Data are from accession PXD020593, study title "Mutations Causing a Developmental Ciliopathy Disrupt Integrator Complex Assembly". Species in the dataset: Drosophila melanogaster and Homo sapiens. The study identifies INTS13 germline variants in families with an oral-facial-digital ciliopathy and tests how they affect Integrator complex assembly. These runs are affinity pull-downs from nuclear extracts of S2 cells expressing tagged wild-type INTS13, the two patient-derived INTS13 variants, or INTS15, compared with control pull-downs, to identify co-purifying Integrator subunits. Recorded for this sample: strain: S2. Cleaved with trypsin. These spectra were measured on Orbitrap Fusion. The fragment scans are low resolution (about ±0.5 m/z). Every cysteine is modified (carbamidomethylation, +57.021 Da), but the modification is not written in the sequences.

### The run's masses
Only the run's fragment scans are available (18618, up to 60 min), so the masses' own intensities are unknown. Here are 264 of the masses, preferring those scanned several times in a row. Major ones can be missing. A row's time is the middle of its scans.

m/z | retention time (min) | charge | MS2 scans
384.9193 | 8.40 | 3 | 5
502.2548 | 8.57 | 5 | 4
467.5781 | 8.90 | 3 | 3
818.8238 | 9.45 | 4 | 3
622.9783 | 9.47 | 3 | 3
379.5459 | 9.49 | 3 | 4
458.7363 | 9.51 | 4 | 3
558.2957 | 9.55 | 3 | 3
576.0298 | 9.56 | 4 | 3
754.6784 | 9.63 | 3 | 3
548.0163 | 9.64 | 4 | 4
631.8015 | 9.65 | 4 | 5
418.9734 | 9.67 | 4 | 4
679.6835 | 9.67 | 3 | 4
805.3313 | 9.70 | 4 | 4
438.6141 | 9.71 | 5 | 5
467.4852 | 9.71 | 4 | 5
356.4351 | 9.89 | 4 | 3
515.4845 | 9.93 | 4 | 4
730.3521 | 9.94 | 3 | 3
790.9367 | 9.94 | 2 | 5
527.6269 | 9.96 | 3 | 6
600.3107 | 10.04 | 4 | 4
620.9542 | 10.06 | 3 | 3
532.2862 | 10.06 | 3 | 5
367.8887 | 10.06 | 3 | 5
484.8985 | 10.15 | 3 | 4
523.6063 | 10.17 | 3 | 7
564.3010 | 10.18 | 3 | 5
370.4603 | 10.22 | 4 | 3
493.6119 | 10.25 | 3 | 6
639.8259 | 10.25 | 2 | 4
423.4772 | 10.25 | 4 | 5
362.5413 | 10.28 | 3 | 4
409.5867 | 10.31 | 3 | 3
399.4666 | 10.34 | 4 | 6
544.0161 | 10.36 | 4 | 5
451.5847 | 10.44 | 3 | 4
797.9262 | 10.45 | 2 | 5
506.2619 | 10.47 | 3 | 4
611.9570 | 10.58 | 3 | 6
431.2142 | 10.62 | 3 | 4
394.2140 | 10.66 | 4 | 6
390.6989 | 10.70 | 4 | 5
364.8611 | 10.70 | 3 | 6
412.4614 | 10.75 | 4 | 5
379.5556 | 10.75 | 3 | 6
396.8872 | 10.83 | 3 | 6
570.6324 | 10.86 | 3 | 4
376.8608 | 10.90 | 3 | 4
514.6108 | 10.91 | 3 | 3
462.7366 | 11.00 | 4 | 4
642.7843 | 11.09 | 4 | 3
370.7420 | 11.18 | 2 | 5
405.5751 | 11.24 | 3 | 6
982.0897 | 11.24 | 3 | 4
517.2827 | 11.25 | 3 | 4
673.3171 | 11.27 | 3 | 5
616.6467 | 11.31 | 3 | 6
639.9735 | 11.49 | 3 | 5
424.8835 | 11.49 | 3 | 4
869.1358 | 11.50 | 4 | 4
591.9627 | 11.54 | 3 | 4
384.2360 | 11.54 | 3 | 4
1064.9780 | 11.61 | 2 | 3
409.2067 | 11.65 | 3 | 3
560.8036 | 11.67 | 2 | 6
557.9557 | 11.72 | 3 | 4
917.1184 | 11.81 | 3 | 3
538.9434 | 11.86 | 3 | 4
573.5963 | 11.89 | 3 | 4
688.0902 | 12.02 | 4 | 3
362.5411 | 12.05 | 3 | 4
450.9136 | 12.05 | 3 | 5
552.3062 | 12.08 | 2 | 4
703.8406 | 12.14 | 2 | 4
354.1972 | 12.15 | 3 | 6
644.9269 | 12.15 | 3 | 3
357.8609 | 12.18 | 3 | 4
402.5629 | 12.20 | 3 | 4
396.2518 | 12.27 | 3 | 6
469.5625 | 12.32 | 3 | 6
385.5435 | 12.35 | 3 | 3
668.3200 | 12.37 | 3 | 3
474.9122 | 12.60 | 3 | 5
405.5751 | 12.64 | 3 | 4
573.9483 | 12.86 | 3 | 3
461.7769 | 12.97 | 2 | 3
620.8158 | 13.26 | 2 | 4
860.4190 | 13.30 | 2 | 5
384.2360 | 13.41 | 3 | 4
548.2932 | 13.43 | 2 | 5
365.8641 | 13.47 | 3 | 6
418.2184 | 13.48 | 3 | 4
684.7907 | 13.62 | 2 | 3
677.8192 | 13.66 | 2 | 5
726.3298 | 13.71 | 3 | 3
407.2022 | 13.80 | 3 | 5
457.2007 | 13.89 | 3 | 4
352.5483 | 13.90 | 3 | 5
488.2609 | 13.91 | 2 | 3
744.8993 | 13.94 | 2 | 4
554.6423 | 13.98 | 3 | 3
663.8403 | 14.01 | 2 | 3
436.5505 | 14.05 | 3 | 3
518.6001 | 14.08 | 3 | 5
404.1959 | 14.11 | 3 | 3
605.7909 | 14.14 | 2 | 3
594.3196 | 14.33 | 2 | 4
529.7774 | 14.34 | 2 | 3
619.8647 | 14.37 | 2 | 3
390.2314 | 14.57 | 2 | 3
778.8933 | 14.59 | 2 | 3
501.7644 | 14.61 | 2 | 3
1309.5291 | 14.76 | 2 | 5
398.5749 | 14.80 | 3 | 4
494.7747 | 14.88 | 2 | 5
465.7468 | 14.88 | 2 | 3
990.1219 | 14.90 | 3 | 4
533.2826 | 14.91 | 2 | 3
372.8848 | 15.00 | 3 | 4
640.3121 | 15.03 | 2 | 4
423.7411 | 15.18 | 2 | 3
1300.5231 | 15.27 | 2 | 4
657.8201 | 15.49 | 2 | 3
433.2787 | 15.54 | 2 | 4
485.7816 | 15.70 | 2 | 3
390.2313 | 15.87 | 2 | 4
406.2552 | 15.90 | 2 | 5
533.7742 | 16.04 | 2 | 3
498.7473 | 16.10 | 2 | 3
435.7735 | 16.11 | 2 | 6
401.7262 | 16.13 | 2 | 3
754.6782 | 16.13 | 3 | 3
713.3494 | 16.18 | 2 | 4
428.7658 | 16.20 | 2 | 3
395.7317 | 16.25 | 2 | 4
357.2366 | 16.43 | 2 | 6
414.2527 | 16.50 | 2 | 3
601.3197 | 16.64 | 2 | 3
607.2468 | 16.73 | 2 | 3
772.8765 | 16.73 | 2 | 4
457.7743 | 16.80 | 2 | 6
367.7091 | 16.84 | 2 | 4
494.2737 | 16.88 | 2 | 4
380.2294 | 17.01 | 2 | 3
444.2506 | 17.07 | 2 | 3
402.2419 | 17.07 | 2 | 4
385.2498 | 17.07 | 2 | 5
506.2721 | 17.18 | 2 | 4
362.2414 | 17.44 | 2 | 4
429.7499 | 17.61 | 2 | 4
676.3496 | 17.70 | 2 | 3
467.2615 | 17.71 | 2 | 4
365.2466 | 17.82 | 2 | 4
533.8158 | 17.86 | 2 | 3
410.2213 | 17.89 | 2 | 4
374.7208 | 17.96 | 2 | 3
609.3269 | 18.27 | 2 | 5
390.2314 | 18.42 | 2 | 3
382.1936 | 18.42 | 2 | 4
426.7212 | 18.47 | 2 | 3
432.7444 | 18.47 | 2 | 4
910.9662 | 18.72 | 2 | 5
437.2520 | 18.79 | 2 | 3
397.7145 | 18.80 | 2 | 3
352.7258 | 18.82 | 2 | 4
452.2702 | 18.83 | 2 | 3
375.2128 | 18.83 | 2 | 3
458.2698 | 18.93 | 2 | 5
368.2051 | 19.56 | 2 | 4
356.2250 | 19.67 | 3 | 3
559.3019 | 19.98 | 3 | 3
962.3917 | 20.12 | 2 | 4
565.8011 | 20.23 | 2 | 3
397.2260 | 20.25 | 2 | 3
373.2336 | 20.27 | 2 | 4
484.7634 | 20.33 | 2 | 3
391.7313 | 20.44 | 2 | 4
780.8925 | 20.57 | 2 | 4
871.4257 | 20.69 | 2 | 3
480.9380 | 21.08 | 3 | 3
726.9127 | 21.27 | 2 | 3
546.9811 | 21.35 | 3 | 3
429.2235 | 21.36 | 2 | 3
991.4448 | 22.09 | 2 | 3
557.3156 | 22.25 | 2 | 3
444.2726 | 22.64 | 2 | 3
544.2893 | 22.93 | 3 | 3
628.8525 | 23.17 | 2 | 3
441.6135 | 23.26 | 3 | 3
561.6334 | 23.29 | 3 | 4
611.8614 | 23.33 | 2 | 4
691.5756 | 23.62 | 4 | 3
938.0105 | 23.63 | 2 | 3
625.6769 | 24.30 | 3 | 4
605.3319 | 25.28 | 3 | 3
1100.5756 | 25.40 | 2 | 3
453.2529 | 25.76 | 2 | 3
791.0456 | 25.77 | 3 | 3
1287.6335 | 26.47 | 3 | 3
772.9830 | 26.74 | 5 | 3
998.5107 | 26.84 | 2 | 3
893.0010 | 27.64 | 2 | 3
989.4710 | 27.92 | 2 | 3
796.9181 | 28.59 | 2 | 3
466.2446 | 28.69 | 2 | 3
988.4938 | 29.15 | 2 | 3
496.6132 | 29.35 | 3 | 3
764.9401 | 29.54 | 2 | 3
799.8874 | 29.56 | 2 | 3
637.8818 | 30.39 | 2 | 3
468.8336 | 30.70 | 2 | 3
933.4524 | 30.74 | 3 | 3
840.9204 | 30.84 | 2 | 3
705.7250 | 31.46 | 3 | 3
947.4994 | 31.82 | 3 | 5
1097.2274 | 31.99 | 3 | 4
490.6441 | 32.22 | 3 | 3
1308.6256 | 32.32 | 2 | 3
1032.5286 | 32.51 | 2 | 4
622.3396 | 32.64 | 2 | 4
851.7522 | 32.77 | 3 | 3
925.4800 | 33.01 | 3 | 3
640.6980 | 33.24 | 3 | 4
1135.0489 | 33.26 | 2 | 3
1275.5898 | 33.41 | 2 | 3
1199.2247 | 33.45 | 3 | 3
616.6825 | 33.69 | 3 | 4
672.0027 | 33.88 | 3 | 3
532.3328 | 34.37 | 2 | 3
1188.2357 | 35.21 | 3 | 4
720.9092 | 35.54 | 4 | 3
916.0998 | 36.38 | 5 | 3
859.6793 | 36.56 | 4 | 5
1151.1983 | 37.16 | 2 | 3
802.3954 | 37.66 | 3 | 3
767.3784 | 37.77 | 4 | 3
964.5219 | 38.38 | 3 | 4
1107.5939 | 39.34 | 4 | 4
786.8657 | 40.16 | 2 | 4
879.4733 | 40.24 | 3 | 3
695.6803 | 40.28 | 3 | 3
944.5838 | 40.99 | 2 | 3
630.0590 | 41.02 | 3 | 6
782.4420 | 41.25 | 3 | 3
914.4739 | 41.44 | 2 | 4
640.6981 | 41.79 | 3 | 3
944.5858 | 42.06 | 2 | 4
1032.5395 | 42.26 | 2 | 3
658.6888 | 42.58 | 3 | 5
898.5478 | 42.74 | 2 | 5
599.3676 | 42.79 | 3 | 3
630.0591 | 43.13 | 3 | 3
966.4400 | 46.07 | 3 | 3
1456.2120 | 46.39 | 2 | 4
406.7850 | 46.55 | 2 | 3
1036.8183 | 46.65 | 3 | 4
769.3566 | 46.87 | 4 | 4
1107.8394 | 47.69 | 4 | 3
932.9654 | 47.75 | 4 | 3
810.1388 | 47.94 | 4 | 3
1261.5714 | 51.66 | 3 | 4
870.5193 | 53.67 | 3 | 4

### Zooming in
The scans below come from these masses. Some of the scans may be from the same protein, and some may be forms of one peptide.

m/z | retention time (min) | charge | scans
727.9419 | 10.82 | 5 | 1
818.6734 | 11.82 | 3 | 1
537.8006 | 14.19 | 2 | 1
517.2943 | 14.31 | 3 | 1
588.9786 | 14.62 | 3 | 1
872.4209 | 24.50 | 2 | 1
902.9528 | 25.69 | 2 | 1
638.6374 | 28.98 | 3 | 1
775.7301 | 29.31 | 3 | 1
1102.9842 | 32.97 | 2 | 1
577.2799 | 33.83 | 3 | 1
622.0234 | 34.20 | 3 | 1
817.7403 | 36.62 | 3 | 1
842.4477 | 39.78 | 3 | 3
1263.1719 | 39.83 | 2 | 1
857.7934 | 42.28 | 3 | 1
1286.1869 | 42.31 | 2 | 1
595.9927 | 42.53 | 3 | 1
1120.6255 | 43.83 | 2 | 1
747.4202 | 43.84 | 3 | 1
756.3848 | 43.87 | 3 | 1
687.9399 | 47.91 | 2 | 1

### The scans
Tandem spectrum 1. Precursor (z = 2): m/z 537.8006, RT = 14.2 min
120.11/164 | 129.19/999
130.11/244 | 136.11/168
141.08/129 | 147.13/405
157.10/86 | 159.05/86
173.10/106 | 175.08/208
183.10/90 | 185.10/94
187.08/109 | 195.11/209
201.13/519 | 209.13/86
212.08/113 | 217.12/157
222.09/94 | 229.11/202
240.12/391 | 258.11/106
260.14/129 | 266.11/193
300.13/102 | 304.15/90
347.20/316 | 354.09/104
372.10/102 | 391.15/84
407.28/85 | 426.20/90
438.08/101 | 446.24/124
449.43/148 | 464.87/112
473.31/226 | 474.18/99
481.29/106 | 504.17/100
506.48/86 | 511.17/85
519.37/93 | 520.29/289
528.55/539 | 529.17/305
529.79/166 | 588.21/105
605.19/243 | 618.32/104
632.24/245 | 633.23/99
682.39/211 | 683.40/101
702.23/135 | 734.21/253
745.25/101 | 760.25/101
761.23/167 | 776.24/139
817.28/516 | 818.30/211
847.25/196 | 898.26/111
Ions assigned: 129.19: y1-18, 528.55: parent-18^2, 817.28: y7, 147.13: y1, 240.12: b2-18, 347.20: y3, 632.24: y5, 473.31: y8^2, 818.30: y7+i, 260.14: y2, 446.24: y4, 258.11: b2, 760.25: y6, 633.23: y5+i, 426.20: b4-17, 159.05: imm W
ID: EKGQWVSLK
P(correct): 99%
Protein: Large ribosomal subunit protein eL21 (RpL21, Q9V9M7)

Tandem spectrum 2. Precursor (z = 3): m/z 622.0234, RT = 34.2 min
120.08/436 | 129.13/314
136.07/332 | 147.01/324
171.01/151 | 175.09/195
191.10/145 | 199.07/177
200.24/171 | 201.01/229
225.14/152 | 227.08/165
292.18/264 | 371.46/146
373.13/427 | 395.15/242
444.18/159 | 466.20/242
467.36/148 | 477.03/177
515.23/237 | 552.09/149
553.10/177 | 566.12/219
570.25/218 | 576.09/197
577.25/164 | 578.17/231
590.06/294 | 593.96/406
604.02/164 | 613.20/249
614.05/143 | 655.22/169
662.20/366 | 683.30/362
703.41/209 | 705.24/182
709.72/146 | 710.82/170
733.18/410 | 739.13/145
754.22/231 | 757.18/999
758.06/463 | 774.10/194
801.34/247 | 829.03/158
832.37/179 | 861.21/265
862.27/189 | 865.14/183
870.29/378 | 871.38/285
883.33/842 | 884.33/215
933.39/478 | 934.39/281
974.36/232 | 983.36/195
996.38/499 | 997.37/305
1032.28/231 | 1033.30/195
Ions assigned: 933.39: b8, 120.08: imm F, 373.13: y3, 733.18: y7, 662.20: y6, 147.01: y1, 934.39: b8+i, 466.20: y9^2, 515.23: y5, 566.12: b10^2, 703.41: b6, 832.37: y8, 199.07: a2, 710.82: b13^2, 227.08: b2, 444.18: y4
ID: LLHLLLDDVVAFAAPEK
P(correct): 99%
Protein: Fanconi anemia group I protein homolog (Fanci, A1Z7L1)

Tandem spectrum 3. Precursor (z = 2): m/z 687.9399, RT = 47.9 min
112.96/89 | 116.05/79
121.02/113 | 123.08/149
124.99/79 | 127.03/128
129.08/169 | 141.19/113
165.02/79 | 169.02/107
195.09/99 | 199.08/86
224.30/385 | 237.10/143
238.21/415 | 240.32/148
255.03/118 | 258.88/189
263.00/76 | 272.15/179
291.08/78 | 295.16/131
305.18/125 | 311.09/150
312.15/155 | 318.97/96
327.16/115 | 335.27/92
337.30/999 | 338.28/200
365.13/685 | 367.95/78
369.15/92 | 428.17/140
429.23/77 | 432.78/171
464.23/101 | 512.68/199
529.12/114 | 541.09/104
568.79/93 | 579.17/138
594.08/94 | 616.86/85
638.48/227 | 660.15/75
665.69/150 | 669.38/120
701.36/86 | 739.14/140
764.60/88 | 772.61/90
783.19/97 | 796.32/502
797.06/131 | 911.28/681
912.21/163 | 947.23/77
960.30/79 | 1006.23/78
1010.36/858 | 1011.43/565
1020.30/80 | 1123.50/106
Ions assigned: none made
ID: not identified

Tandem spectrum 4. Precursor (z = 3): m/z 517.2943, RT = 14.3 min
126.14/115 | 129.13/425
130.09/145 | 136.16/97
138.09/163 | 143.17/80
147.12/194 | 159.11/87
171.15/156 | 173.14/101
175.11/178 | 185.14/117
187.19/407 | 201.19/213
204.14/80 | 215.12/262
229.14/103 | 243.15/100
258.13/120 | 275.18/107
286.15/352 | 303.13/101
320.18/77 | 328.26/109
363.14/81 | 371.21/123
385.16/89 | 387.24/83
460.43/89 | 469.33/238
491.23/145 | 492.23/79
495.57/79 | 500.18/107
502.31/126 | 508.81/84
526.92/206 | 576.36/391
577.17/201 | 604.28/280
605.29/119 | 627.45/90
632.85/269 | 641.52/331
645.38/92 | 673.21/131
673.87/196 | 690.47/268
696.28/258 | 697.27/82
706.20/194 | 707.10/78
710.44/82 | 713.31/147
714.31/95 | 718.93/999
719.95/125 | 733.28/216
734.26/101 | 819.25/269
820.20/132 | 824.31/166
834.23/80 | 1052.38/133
Ions assigned: 718.93: y14^2, 129.13: y1-18, 576.36: y11^2, 286.15: b3, 632.85: y12^2, 690.47: y13^2, 469.33: y9^2, 526.92: y10^2, 147.12: y1, 138.09: y2^2, 171.15: b2, 502.31: y5, 371.21: a4, 258.13: a3 or y2-17, 275.18: y2, 143.17: a2, 320.18: y6^2
ID: IGDIVDIKGHGAVQK
P(correct): 99%
Protein: Large ribosomal subunit protein eL21 (RpL21, Q9V9M7)

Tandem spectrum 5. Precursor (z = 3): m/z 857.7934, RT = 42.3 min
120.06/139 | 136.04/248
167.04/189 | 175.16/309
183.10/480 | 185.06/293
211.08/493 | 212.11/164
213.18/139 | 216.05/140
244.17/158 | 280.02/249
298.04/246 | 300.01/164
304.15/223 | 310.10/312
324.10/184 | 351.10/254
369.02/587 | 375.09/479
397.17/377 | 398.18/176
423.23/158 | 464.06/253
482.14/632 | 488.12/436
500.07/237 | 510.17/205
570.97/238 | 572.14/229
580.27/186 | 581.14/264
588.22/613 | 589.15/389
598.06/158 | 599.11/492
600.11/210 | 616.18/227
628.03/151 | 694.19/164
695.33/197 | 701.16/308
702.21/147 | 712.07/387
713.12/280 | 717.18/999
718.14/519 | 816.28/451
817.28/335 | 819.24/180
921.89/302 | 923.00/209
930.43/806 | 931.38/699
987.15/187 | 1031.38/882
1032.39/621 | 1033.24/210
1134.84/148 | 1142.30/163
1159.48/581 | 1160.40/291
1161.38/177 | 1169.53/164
Ions assigned: 717.18: y6, 1031.38: y9, 930.43: y8 or y16^2, 1032.39: y9+i, 369.02: b4-18, 1159.48: y10, 718.14: y6+i, 599.11: b6, 375.09: y3, 816.28: y7, 488.12: y4, 175.16: y1, 1160.40: y10+i, 581.14: b6-18, 136.04: imm Y, 500.07: b5, 616.18: y5, 304.15: y2, 600.11: b6+i, 987.15: y17^2, 580.27: y10^2, 300.01: b3, 694.19: y12^2 or b7-18
ID: DSPSLVLPIVYDIQTNVTQLAER
P(correct): 99%
Protein: Mediator of RNA polymerase II transcription subunit 14 (MED14, Q9W0P8)

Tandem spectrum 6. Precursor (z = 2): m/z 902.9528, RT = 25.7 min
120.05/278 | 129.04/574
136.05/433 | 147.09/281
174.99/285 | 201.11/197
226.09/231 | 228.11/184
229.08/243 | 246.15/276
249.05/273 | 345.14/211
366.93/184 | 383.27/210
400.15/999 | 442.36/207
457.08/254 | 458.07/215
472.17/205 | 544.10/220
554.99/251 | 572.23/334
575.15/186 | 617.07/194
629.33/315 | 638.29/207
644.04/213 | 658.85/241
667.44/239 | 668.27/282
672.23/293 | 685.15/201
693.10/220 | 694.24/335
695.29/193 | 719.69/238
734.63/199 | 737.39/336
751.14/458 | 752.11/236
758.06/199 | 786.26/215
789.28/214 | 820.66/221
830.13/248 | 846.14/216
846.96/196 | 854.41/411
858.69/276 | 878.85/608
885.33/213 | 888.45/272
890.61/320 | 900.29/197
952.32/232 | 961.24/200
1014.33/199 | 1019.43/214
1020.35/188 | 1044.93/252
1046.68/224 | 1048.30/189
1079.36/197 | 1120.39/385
Ions assigned: 400.15: y4, 129.04: y1-18, 136.05: imm Y, 1120.39: y10, 572.23: b5, 668.27: b6-17, 147.09: y1, 246.15: y2, 229.08: b2, 786.26: b7, 1019.43: y9, 885.33: b8, 685.15: b6, 1014.33: b9, 201.11: a2, 228.11: y2-18
ID: LDDNNITVEEYVPGVK
P(correct): 99%
Protein: Mediator of RNA polymerase II transcription subunit 14 (MED14, Q9W0P8)

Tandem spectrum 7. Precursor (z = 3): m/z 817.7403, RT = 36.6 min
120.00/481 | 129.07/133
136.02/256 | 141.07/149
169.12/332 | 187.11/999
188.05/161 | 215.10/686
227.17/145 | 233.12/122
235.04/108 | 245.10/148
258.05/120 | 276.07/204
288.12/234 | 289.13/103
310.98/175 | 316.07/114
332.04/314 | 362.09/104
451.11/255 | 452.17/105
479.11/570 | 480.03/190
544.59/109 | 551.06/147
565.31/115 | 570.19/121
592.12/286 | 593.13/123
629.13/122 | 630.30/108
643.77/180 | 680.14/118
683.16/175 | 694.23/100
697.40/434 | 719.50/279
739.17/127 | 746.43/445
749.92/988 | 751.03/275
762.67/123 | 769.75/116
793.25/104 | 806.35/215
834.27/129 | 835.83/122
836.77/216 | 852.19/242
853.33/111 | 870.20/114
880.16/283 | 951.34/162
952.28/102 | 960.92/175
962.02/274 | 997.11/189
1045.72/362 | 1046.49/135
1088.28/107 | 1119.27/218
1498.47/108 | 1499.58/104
Ions assigned: 187.11: a2, 749.92: y13^2, 215.10: b2, 120.00: imm F, 746.43: y19^3, 697.40: y18^3, 1045.72: y18^2, 880.16: y15^2, 136.02: imm Y, 852.19: y7, 1119.27: y19^2, 806.35: y14^2, 276.07: y2, 997.11: y17^2, 951.34: y8, 551.06: y4, 129.07: y1-18, 834.27: y7-18, 258.05: y2-18, 853.33: y7+i, 1498.47: y13, 1088.28: y9, 1499.58: y13+i, 362.09: b3, 952.28: y8+i
ID: TIFPAYFIPELAHVVAMCDEK
P(correct): 99%
Protein: Mediator of RNA polymerase II transcription subunit 14 (MED14, Q9W0P8)

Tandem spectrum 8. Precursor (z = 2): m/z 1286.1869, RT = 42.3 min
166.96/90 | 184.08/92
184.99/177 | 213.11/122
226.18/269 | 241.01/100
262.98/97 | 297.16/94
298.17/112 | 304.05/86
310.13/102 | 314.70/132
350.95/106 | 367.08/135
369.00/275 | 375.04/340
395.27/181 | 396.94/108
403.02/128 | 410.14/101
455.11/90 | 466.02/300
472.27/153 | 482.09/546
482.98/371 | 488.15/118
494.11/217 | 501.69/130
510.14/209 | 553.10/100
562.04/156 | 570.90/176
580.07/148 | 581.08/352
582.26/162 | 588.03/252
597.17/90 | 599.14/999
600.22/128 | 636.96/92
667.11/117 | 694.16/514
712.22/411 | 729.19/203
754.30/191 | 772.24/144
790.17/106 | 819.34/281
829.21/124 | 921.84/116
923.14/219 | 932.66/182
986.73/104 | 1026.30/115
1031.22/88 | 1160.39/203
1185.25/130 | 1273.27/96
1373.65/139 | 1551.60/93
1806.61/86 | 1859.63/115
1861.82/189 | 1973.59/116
Same neutral mass as scan 5, in a different charge state and at about the same time. Shared peaks include that scan's b6, y2, y3, y4 and y9.
Ions assigned: 599.14: b6, 482.09: b5-18, 694.16: b7-18 or y12^2, 712.22: b7, 581.08: b6-18, 375.04: y3, 369.00: b4-18, 184.99: b2-18, 582.26: b6-18+i, 472.27: a5, 1185.25: y21^2, 600.22: b6+i, 488.15: y4, 1859.63: y16, 636.96: y11^2, 1031.22: y9, 304.05: y2
ID: DSPSLVLPIVYDIQTNVTQLAER
P(correct): 90%
Protein: Mediator of RNA polymerase II transcription subunit 14 (MED14, Q9W0P8)

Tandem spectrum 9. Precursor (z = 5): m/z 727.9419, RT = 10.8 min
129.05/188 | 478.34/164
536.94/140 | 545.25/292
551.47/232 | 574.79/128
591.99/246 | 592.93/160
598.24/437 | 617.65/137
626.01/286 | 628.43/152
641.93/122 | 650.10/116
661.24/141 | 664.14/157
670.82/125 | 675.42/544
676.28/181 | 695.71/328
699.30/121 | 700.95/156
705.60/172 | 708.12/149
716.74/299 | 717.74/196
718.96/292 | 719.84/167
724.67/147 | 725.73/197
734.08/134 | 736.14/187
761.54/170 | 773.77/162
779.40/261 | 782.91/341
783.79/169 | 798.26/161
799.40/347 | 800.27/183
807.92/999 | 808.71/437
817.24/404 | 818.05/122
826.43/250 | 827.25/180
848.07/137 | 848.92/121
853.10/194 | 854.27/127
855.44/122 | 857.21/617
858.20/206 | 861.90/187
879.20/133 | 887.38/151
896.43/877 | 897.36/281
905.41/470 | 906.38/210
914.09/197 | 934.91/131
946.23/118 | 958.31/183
Ions assigned: 807.92: y17^2, 896.43: b19-18^2, 675.42: b14^2, 905.41: b19^2, 817.24: y8, 782.91: b16^2, 626.01: b13^2, 779.40: b8-18 or y16^2, 826.43: b17^2, 914.09: y19^2, 861.90: b18^2 or y28-18^3, 887.38: y9-17, 724.67: parent-18^5, 818.05: y8+i
ID: SRGPSPNTHTTGGVTNSASLVGSGNNSGHSGNANANEK
P(correct): 90%
Protein: REST corepressor (CoRest, Q59E36)

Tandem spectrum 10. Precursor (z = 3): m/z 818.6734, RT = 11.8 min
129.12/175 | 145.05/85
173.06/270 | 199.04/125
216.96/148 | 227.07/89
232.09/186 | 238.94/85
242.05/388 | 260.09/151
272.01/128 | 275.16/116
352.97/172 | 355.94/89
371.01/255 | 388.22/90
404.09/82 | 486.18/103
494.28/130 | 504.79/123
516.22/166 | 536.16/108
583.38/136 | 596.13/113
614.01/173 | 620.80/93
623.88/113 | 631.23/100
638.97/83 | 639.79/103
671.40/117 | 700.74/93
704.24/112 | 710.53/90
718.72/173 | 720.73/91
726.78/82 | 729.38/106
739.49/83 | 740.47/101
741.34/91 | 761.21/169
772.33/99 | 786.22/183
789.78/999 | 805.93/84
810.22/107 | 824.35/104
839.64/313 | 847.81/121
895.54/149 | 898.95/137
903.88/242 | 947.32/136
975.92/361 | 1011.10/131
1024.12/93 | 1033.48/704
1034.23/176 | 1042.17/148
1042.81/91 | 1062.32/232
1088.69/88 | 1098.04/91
Ions assigned: 789.78: y14^2, 1033.48: y19^2, 242.05: b3-18, 975.92: y18^2, 839.64: y15^2, 173.06: b2, 1062.32: y9, 232.09: a3, 516.22: y4, 260.09: b3, 947.32: y17^2, 275.16: y2, 729.38: y6-17, 486.18: b5-18, 740.47: b15^2, 631.23: y5 or b7-17, 1098.04: y20^2, 388.22: y3, 145.05: a2
ID: DGSEN(deam)GSEVGSNEESDNDDKIQK
P(correct): 98%
Protein: REST corepressor (CoRest, Q59E36)

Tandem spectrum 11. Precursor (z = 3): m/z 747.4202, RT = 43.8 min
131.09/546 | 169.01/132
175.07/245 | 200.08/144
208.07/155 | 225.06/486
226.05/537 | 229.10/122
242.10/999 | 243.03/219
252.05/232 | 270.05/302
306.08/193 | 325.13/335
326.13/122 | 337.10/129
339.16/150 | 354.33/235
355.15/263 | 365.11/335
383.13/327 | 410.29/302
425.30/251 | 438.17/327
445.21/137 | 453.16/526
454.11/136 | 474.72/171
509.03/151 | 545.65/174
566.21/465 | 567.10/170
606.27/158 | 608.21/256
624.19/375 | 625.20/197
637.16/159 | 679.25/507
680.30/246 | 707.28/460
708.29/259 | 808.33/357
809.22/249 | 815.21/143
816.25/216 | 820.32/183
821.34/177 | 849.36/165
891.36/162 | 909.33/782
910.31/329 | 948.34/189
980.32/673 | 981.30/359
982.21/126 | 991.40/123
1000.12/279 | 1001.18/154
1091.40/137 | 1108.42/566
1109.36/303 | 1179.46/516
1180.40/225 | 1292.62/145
Ions assigned: 242.10: b2, 909.33: y7, 980.32: y8, 1108.42: y9, 453.16: y3, 1179.46: y10, 679.25: y5, 566.21: y4, 624.19: b6, 981.30: y8+i, 808.33: y6, 910.31: y7+i, 1109.36: y9+i, 1000.12: y18^2, 425.30: b8^2, 680.30: y5+i, 175.07: y1, 1180.40: y10+i, 625.20: b6+i, 306.08: y2, 948.34: b9, 567.10: y4+i, 849.36: b8, 891.36: y7-18, 606.27: b6-18, 339.16: b3, 1292.62: y11, 1091.40: y9-17, 454.11: y3+i
ID: LQPATLPQVLAQATEILFMR
P(correct): 99%
Protein: Nuclear cap-binding protein subunit 1 (Cbp80, Q7K4N3)

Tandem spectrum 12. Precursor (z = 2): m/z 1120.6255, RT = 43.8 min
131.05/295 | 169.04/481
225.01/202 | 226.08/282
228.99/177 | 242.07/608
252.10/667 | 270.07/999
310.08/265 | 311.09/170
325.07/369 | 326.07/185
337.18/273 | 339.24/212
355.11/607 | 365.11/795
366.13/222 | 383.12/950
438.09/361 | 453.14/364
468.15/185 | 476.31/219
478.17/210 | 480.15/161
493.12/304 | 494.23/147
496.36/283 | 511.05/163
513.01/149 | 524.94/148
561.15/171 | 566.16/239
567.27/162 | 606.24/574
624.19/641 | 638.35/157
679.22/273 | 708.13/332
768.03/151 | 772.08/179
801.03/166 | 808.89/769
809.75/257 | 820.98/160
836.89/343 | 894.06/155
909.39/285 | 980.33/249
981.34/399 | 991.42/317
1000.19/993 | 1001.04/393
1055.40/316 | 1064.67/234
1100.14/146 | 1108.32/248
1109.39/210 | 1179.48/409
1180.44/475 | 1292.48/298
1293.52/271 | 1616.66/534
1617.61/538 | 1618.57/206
Same neutral mass as scan 11, at another charge and at about the same time. Recurring here: scan 11's y4, y5, y7, y8, y9, y10, y11 and y18^2.
Ions assigned: 1000.19: y18^2, 808.89: y14^2, 624.19: b6, 242.07: b2, 606.24: b6-18, 1617.61: y14+i, 1616.66: y14, 1179.48: y10, 453.14: y3, 493.12: b5-18, 1292.48: y11, 909.39: y7, 679.22: y5, 1293.52: y11+i, 980.33: y8, 1108.32: y9, 566.16: y4, 339.24: b3, 1109.39: y9+i, 225.01: b2-17, 511.05: b5
ID: LQPATLPQVLAQATEILFMR
P(correct): 99%
Protein: Nuclear cap-binding protein subunit 1 (Cbp80, Q7K4N3)

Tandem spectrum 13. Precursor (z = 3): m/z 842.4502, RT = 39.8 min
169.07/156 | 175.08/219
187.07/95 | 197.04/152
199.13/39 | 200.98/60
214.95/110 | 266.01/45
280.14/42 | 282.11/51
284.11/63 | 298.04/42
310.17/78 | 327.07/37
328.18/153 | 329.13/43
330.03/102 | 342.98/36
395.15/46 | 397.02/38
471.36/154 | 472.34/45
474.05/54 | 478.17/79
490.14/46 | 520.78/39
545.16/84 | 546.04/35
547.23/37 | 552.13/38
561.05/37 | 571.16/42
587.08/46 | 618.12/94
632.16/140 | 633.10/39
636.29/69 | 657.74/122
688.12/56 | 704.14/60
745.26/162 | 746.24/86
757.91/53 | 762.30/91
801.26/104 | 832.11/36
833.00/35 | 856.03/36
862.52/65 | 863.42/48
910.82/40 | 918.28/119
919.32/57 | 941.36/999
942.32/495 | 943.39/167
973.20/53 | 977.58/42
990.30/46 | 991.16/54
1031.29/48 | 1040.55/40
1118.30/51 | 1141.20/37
Ions assigned: 941.36: y8, 942.32: y8+i, 175.08: y1, 745.26: y6, 471.36: y8^2, 197.04: b2-18, 632.16: y5, 214.95: b2, 330.03: b3, 187.07: a2, 746.24: y6+i, 545.16: y4, 636.29: b12^2, 704.14: b6, 990.30: b9, 1040.55: y9, 633.10: y5+i, 520.78: y9^2, 546.04: y4+i
ID: DVDFNLQGTPAILTVPVLSPCLR
P(correct): 99%
Protein: Mediator of RNA polymerase II transcription subunit 14 (MED14, Q9W0P8)

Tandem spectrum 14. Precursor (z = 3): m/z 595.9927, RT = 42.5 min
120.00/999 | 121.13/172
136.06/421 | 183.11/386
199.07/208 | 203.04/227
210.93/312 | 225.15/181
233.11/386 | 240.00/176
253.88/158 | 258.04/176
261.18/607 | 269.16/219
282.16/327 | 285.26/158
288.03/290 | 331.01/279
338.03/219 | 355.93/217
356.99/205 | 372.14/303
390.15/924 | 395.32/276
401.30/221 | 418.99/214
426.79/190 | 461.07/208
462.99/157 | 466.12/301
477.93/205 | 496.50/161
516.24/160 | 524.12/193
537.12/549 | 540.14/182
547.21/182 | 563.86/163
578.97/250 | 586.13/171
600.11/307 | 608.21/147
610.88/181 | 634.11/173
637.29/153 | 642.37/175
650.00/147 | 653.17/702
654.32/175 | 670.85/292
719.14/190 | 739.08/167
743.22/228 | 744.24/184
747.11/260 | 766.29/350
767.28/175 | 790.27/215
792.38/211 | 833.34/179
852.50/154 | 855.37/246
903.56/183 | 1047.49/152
Ions assigned: 120.00: imm F, 653.17: b6, 136.06: imm Y, 766.29: b7, 372.14: b3, 203.04: y2, 792.38: b14^2, 461.07: y4-18, 524.12: b10^2, 719.14: b13^2, 767.28: b7+i, 642.37: y5, 739.08: y6, 563.86: b11-18^2, 852.50: y7, 1047.49: b10
ID: LEEPIALAPIPYEFIA
P(correct): 90%
Protein: Large ribosomal subunit protein eL21 (RpL21, Q9V9M7)

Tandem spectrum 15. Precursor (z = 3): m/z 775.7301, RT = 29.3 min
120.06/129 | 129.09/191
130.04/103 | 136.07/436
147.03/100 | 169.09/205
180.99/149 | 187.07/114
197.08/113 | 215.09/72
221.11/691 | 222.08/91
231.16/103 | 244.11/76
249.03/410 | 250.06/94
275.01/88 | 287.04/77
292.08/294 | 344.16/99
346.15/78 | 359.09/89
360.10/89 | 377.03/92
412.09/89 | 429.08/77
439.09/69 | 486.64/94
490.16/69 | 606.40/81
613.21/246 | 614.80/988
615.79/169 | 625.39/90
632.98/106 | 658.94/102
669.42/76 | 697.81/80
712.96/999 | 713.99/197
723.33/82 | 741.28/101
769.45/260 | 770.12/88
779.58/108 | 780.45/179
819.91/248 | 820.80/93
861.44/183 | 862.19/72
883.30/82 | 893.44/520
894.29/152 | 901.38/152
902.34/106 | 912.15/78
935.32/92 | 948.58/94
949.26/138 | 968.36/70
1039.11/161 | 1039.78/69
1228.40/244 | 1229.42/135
Ions assigned: 712.96: y12^2, 614.80: y10^2, 221.11: a2, 893.44: y15^2, 136.07: imm Y, 249.03: b2, 769.45: y13^2, 819.91: y14^2, 1228.40: y10, 861.44: b14^2, 1039.11: y17^2, 901.38: b7, 1229.42: y10+i, 120.06: imm F, 902.34: b7+i, 147.03: y1, 948.58: y16-18^2, 412.09: b3, 275.01: y2, 883.30: b7-18, 346.15: y3, 669.42: b5-18
ID: TFYQFTLPVPEELREEAQK
P(correct): 99%
Protein: Fragile X messenger ribonucleoprotein 1 homolog (Fmr1, Q9NFU0)

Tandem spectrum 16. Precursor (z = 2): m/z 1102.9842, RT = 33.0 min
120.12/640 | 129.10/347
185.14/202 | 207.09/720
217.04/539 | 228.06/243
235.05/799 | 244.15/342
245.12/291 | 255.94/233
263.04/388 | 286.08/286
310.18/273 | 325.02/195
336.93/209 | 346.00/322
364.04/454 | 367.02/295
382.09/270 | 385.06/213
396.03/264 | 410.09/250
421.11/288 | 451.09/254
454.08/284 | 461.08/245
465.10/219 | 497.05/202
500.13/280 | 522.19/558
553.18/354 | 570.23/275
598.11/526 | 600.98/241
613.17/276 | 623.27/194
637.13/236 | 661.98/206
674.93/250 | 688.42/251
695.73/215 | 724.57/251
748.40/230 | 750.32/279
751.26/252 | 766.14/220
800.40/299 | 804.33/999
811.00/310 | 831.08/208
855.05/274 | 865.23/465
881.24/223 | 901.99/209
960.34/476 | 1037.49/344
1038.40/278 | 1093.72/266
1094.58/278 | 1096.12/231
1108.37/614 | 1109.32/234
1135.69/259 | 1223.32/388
Ions assigned: 804.33: y15^2, 235.05: b2, 207.09: a2, 120.12: imm F, 1108.37: y10, 522.19: y4, 217.04: b2-18, 598.11: b5, 865.23: y7, 364.04: b3-18, 1223.32: y11, 1037.49: y9, 421.11: y3, 750.32: y6, 1038.40: y9+i, 570.23: a5, 855.05: y16^2, 382.09: b3, 1093.72: parent-18^2, 637.13: y5, 1109.32: y10+i, 497.05: b4
ID: SFFDTPSAEDAGDDLDTVFR
P(correct): 99%
Protein: Fanconi anemia group I protein homolog (Fanci, A1Z7L1)

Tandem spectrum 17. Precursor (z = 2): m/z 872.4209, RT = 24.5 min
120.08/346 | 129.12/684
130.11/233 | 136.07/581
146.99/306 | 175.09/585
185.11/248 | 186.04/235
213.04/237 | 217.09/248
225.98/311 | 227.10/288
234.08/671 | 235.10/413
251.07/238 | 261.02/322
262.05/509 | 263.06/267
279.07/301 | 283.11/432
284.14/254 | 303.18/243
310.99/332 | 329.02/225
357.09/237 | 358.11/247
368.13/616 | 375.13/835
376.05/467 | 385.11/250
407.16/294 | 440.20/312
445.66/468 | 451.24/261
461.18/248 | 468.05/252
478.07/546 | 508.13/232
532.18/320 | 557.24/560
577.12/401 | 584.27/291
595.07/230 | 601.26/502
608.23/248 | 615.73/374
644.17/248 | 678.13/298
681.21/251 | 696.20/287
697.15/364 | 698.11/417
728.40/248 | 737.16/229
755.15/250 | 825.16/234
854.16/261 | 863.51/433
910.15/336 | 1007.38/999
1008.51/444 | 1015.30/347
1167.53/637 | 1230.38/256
Ions assigned: 1007.38: y9, 375.13: y3, 1167.53: y10, 175.09: y1, 136.07: imm Y, 478.07: b4, 601.26: y5, 1008.51: y9+i, 863.51: parent-18^2, 577.12: b5, 910.15: y8, 261.02: b2-18, 279.07: b2, 407.16: b3, 584.27: y10^2 or y5-17, 461.18: b4-17, 358.11: y3-17, 251.07: a2, 357.09: y3-18, 737.16: b6
ID: DYQAVCPPLVPEAER
P(correct): 99%
Protein: REST corepressor (CoRest, Q59E36)

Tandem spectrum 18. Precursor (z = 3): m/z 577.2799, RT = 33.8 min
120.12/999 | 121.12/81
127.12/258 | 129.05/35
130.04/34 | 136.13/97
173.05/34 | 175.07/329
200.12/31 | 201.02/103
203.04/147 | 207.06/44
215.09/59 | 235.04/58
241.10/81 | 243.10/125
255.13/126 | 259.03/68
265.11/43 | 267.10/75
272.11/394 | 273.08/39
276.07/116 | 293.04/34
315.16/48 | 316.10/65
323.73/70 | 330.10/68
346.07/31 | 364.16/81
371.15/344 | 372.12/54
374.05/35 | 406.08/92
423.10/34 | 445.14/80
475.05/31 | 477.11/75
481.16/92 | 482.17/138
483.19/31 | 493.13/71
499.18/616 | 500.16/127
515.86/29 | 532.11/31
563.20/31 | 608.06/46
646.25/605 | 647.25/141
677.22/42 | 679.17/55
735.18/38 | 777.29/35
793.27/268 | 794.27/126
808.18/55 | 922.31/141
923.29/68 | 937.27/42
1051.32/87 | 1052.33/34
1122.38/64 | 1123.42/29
Ions assigned: 120.12: imm F, 499.18: y4, 646.25: y5, 272.11: y2, 371.15: y3, 175.07: y1, 793.27: y6, 203.04: b2, 647.25: y5+i, 922.31: y7, 482.17: y4-17, 500.16: y4+i, 255.13: y2-17, 794.27: y6+i, 136.13: imm Y, 481.16: y4-18, 1051.32: y8, 445.14: b4, 323.73: y5^2, 923.29: y7+i, 316.10: b3, 1122.38: y9, 808.18: b7, 679.17: b6, 372.12: y3+i, 608.06: b5, 937.27: b8, 1052.33: y8+i, 483.19: y4-17+i, 1123.42: y9+i
ID: AMLEYAEEFFQVPR
P(correct): 99%
Protein: Fragile X messenger ribonucleoprotein 1 homolog (Fmr1, Q9NFU0)

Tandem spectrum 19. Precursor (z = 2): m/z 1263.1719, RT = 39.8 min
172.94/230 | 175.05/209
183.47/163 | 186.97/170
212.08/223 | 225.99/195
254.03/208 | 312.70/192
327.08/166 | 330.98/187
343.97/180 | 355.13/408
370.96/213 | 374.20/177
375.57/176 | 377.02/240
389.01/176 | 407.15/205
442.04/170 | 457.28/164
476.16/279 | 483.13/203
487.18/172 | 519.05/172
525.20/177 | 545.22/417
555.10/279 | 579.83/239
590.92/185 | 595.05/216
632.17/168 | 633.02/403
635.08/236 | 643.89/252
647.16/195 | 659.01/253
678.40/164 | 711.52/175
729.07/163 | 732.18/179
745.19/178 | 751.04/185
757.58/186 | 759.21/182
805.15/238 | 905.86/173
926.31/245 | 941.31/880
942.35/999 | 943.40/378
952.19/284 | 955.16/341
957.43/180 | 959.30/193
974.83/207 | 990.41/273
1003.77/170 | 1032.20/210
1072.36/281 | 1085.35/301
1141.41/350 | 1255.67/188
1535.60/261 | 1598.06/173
Same neutral mass as scan 13, in a different charge state and at about the same time. Shared peaks include that scan's b9, y1, y4, y5, y6 and y8.
Ions assigned: 941.31: y8, 545.22: y4, 1141.41: y10, 990.41: b9, 1535.60: y14, 175.05: y1, 590.92: b5, 745.19: y6, 186.97: a2, 632.17: y5
ID: DVDFNLQGTPAILTVPVLSPCLR
P(correct): 90%
Protein: Mediator of RNA polymerase II transcription subunit 14 (MED14, Q9W0P8)

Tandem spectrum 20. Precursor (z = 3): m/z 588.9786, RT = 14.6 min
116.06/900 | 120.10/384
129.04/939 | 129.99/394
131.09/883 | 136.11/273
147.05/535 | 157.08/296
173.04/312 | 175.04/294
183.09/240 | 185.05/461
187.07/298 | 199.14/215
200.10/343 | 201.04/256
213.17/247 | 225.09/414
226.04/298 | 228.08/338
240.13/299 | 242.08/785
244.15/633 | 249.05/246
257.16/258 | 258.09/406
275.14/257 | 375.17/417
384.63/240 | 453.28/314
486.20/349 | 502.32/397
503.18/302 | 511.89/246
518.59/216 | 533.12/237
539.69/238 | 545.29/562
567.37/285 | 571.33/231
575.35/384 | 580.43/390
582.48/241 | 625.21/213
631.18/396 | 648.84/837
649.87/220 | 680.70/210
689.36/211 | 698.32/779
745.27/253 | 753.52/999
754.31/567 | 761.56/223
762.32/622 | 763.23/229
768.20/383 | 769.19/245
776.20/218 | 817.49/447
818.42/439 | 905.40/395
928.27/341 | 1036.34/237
Ions assigned: 129.04: y1-18, 648.84: y10^2, 242.08: b2, 698.32: y11^2, 762.32: y12^2, 147.05: y1, 225.09: b2-17, 502.32: y4, 631.18: y5, 905.40: y7, 575.35: y9^2, 120.10: imm F, 768.20: y6, 453.28: y7^2, 257.16: y2-18, 275.14: y2, 769.19: y6+i, 384.63: y6^2, 1036.34: y8, 518.59: y8^2, 689.36: y11-18^2
ID: LQQVFLMHHEQVQK
P(correct): 99%
Protein: Nuclear cap-binding protein subunit 1 (Cbp80, Q7K4N3)

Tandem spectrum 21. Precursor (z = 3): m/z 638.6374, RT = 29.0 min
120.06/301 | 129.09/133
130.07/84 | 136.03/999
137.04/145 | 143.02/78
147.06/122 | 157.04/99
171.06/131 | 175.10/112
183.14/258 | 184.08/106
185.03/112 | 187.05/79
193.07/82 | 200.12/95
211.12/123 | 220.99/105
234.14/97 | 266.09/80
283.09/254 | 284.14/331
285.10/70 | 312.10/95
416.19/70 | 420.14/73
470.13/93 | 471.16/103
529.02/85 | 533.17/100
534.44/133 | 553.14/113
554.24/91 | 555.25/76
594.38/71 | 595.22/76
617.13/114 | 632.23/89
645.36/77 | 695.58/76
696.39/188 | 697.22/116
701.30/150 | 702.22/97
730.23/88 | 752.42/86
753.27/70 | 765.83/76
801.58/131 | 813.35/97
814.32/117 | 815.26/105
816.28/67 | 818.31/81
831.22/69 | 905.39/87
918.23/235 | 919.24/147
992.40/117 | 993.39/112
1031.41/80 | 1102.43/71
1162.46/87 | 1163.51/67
Ions assigned: 136.03: imm Y, 284.14: y2, 120.06: imm F, 918.23: y7, 919.24: y7+i, 129.09: y1-18, 147.06: y1, 617.13: y4, 220.99: b2, 470.13: y3, 730.23: y5, 193.07: a2, 1031.41: y8, 266.09: y2-18, 765.83: y13^2, 1102.43: y9
ID: YGYNGEQALGMLFWHK
P(correct): 99%
Protein: REST corepressor (CoRest, Q59E36)

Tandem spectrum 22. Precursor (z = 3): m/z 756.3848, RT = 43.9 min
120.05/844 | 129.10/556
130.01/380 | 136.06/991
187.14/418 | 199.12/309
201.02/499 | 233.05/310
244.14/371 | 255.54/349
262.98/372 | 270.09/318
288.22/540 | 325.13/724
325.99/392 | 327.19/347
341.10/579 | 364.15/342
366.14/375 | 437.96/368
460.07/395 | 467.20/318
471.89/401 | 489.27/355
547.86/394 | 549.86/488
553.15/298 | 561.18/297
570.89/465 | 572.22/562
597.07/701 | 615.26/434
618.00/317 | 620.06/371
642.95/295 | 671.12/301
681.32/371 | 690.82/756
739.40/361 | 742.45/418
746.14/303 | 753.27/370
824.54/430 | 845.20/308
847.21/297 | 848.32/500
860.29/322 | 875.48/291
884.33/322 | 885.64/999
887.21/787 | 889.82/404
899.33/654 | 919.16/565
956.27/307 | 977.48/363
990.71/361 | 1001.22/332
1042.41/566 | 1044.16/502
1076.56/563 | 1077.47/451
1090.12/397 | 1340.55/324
Ions assigned: none made
ID: no confident match

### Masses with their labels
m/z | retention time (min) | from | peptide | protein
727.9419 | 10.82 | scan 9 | SRGPSPNTHTTGGVTNSASLVGSGNNSGHSGNANANEK | CoRest
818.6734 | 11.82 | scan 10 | DGSEN(deam)GSEVGSNEESDNDDKIQK | CoRest
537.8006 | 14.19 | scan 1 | EKGQWVSLK | RpL21
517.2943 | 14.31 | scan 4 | IGDIVDIKGHGAVQK | RpL21
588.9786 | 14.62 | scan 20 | LQQVFLMHHEQVQK | Cbp80
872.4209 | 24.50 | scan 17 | DYQAVCPPLVPEAER | CoRest
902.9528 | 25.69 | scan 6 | LDDNNITVEEYVPGVK | MED14
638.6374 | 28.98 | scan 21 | YGYNGEQALGMLFWHK | CoRest
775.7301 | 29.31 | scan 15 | TFYQFTLPVPEELREEAQK | Fmr1
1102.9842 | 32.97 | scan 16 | SFFDTPSAEDAGDDLDTVFR | Fanci
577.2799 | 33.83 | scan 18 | AMLEYAEEFFQVPR | Fmr1
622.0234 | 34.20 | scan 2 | LLHLLLDDVVAFAAPEK | Fanci
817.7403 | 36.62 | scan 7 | TIFPAYFIPELAHVVAMCDEK | MED14
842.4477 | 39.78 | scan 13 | DVDFNLQGTPAILTVPVLSPCLR | MED14
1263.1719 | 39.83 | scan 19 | DVDFNLQGTPAILTVPVLSPCLR | MED14
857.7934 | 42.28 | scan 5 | DSPSLVLPIVYDIQTNVTQLAER | MED14
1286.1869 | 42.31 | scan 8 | DSPSLVLPIVYDIQTNVTQLAER | MED14
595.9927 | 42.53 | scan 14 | LEEPIALAPIPYEFIA | RpL21
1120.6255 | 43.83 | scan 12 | LQPATLPQVLAQATEILFMR | Cbp80
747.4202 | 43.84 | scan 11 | LQPATLPQVLAQATEILFMR | Cbp80
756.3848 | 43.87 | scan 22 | no label | -
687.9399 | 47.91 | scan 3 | no label | -

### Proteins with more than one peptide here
- Scans 1, 4 and 14: 3 peptides of Large ribosomal subunit protein eL21 (RpL21, Q9V9M7). These scans cover residues 36-50, 121-129 and 144-159 of its 159 residues.
- Scans 2 and 16: 2 peptides of Fanconi anemia group I protein homolog (Fanci, A1Z7L1). These scans cover residues 623-642 and 820-836 of its 1481 residues.
- Scans 5, 6, 7, 8, 13 and 19: 4 peptides of Mediator of RNA polymerase II transcription subunit 14 (MED14, Q9W0P8). These scans cover residues 306-321, 408-430, 635-655 and 1425-1447 of its 1553 residues.
- Scans 9, 10, 17 and 21: 4 peptides of REST corepressor (CoRest, Q59E36). These scans cover residues 18-55, 97-111, 146-161 and 245-267 of its 590 residues.
- Scans 11, 12 and 20: 2 peptides of Nuclear cap-binding protein subunit 1 (Cbp80, Q7K4N3). These scans cover residues 385-404 and 757-770 of its 800 residues.
- Scans 15 and 18: 2 peptides of Fragile X messenger ribonucleoprotein 1 homolog (Fmr1, Q9NFU0). These scans cover residues 127-145 and 280-293 of its 684 residues.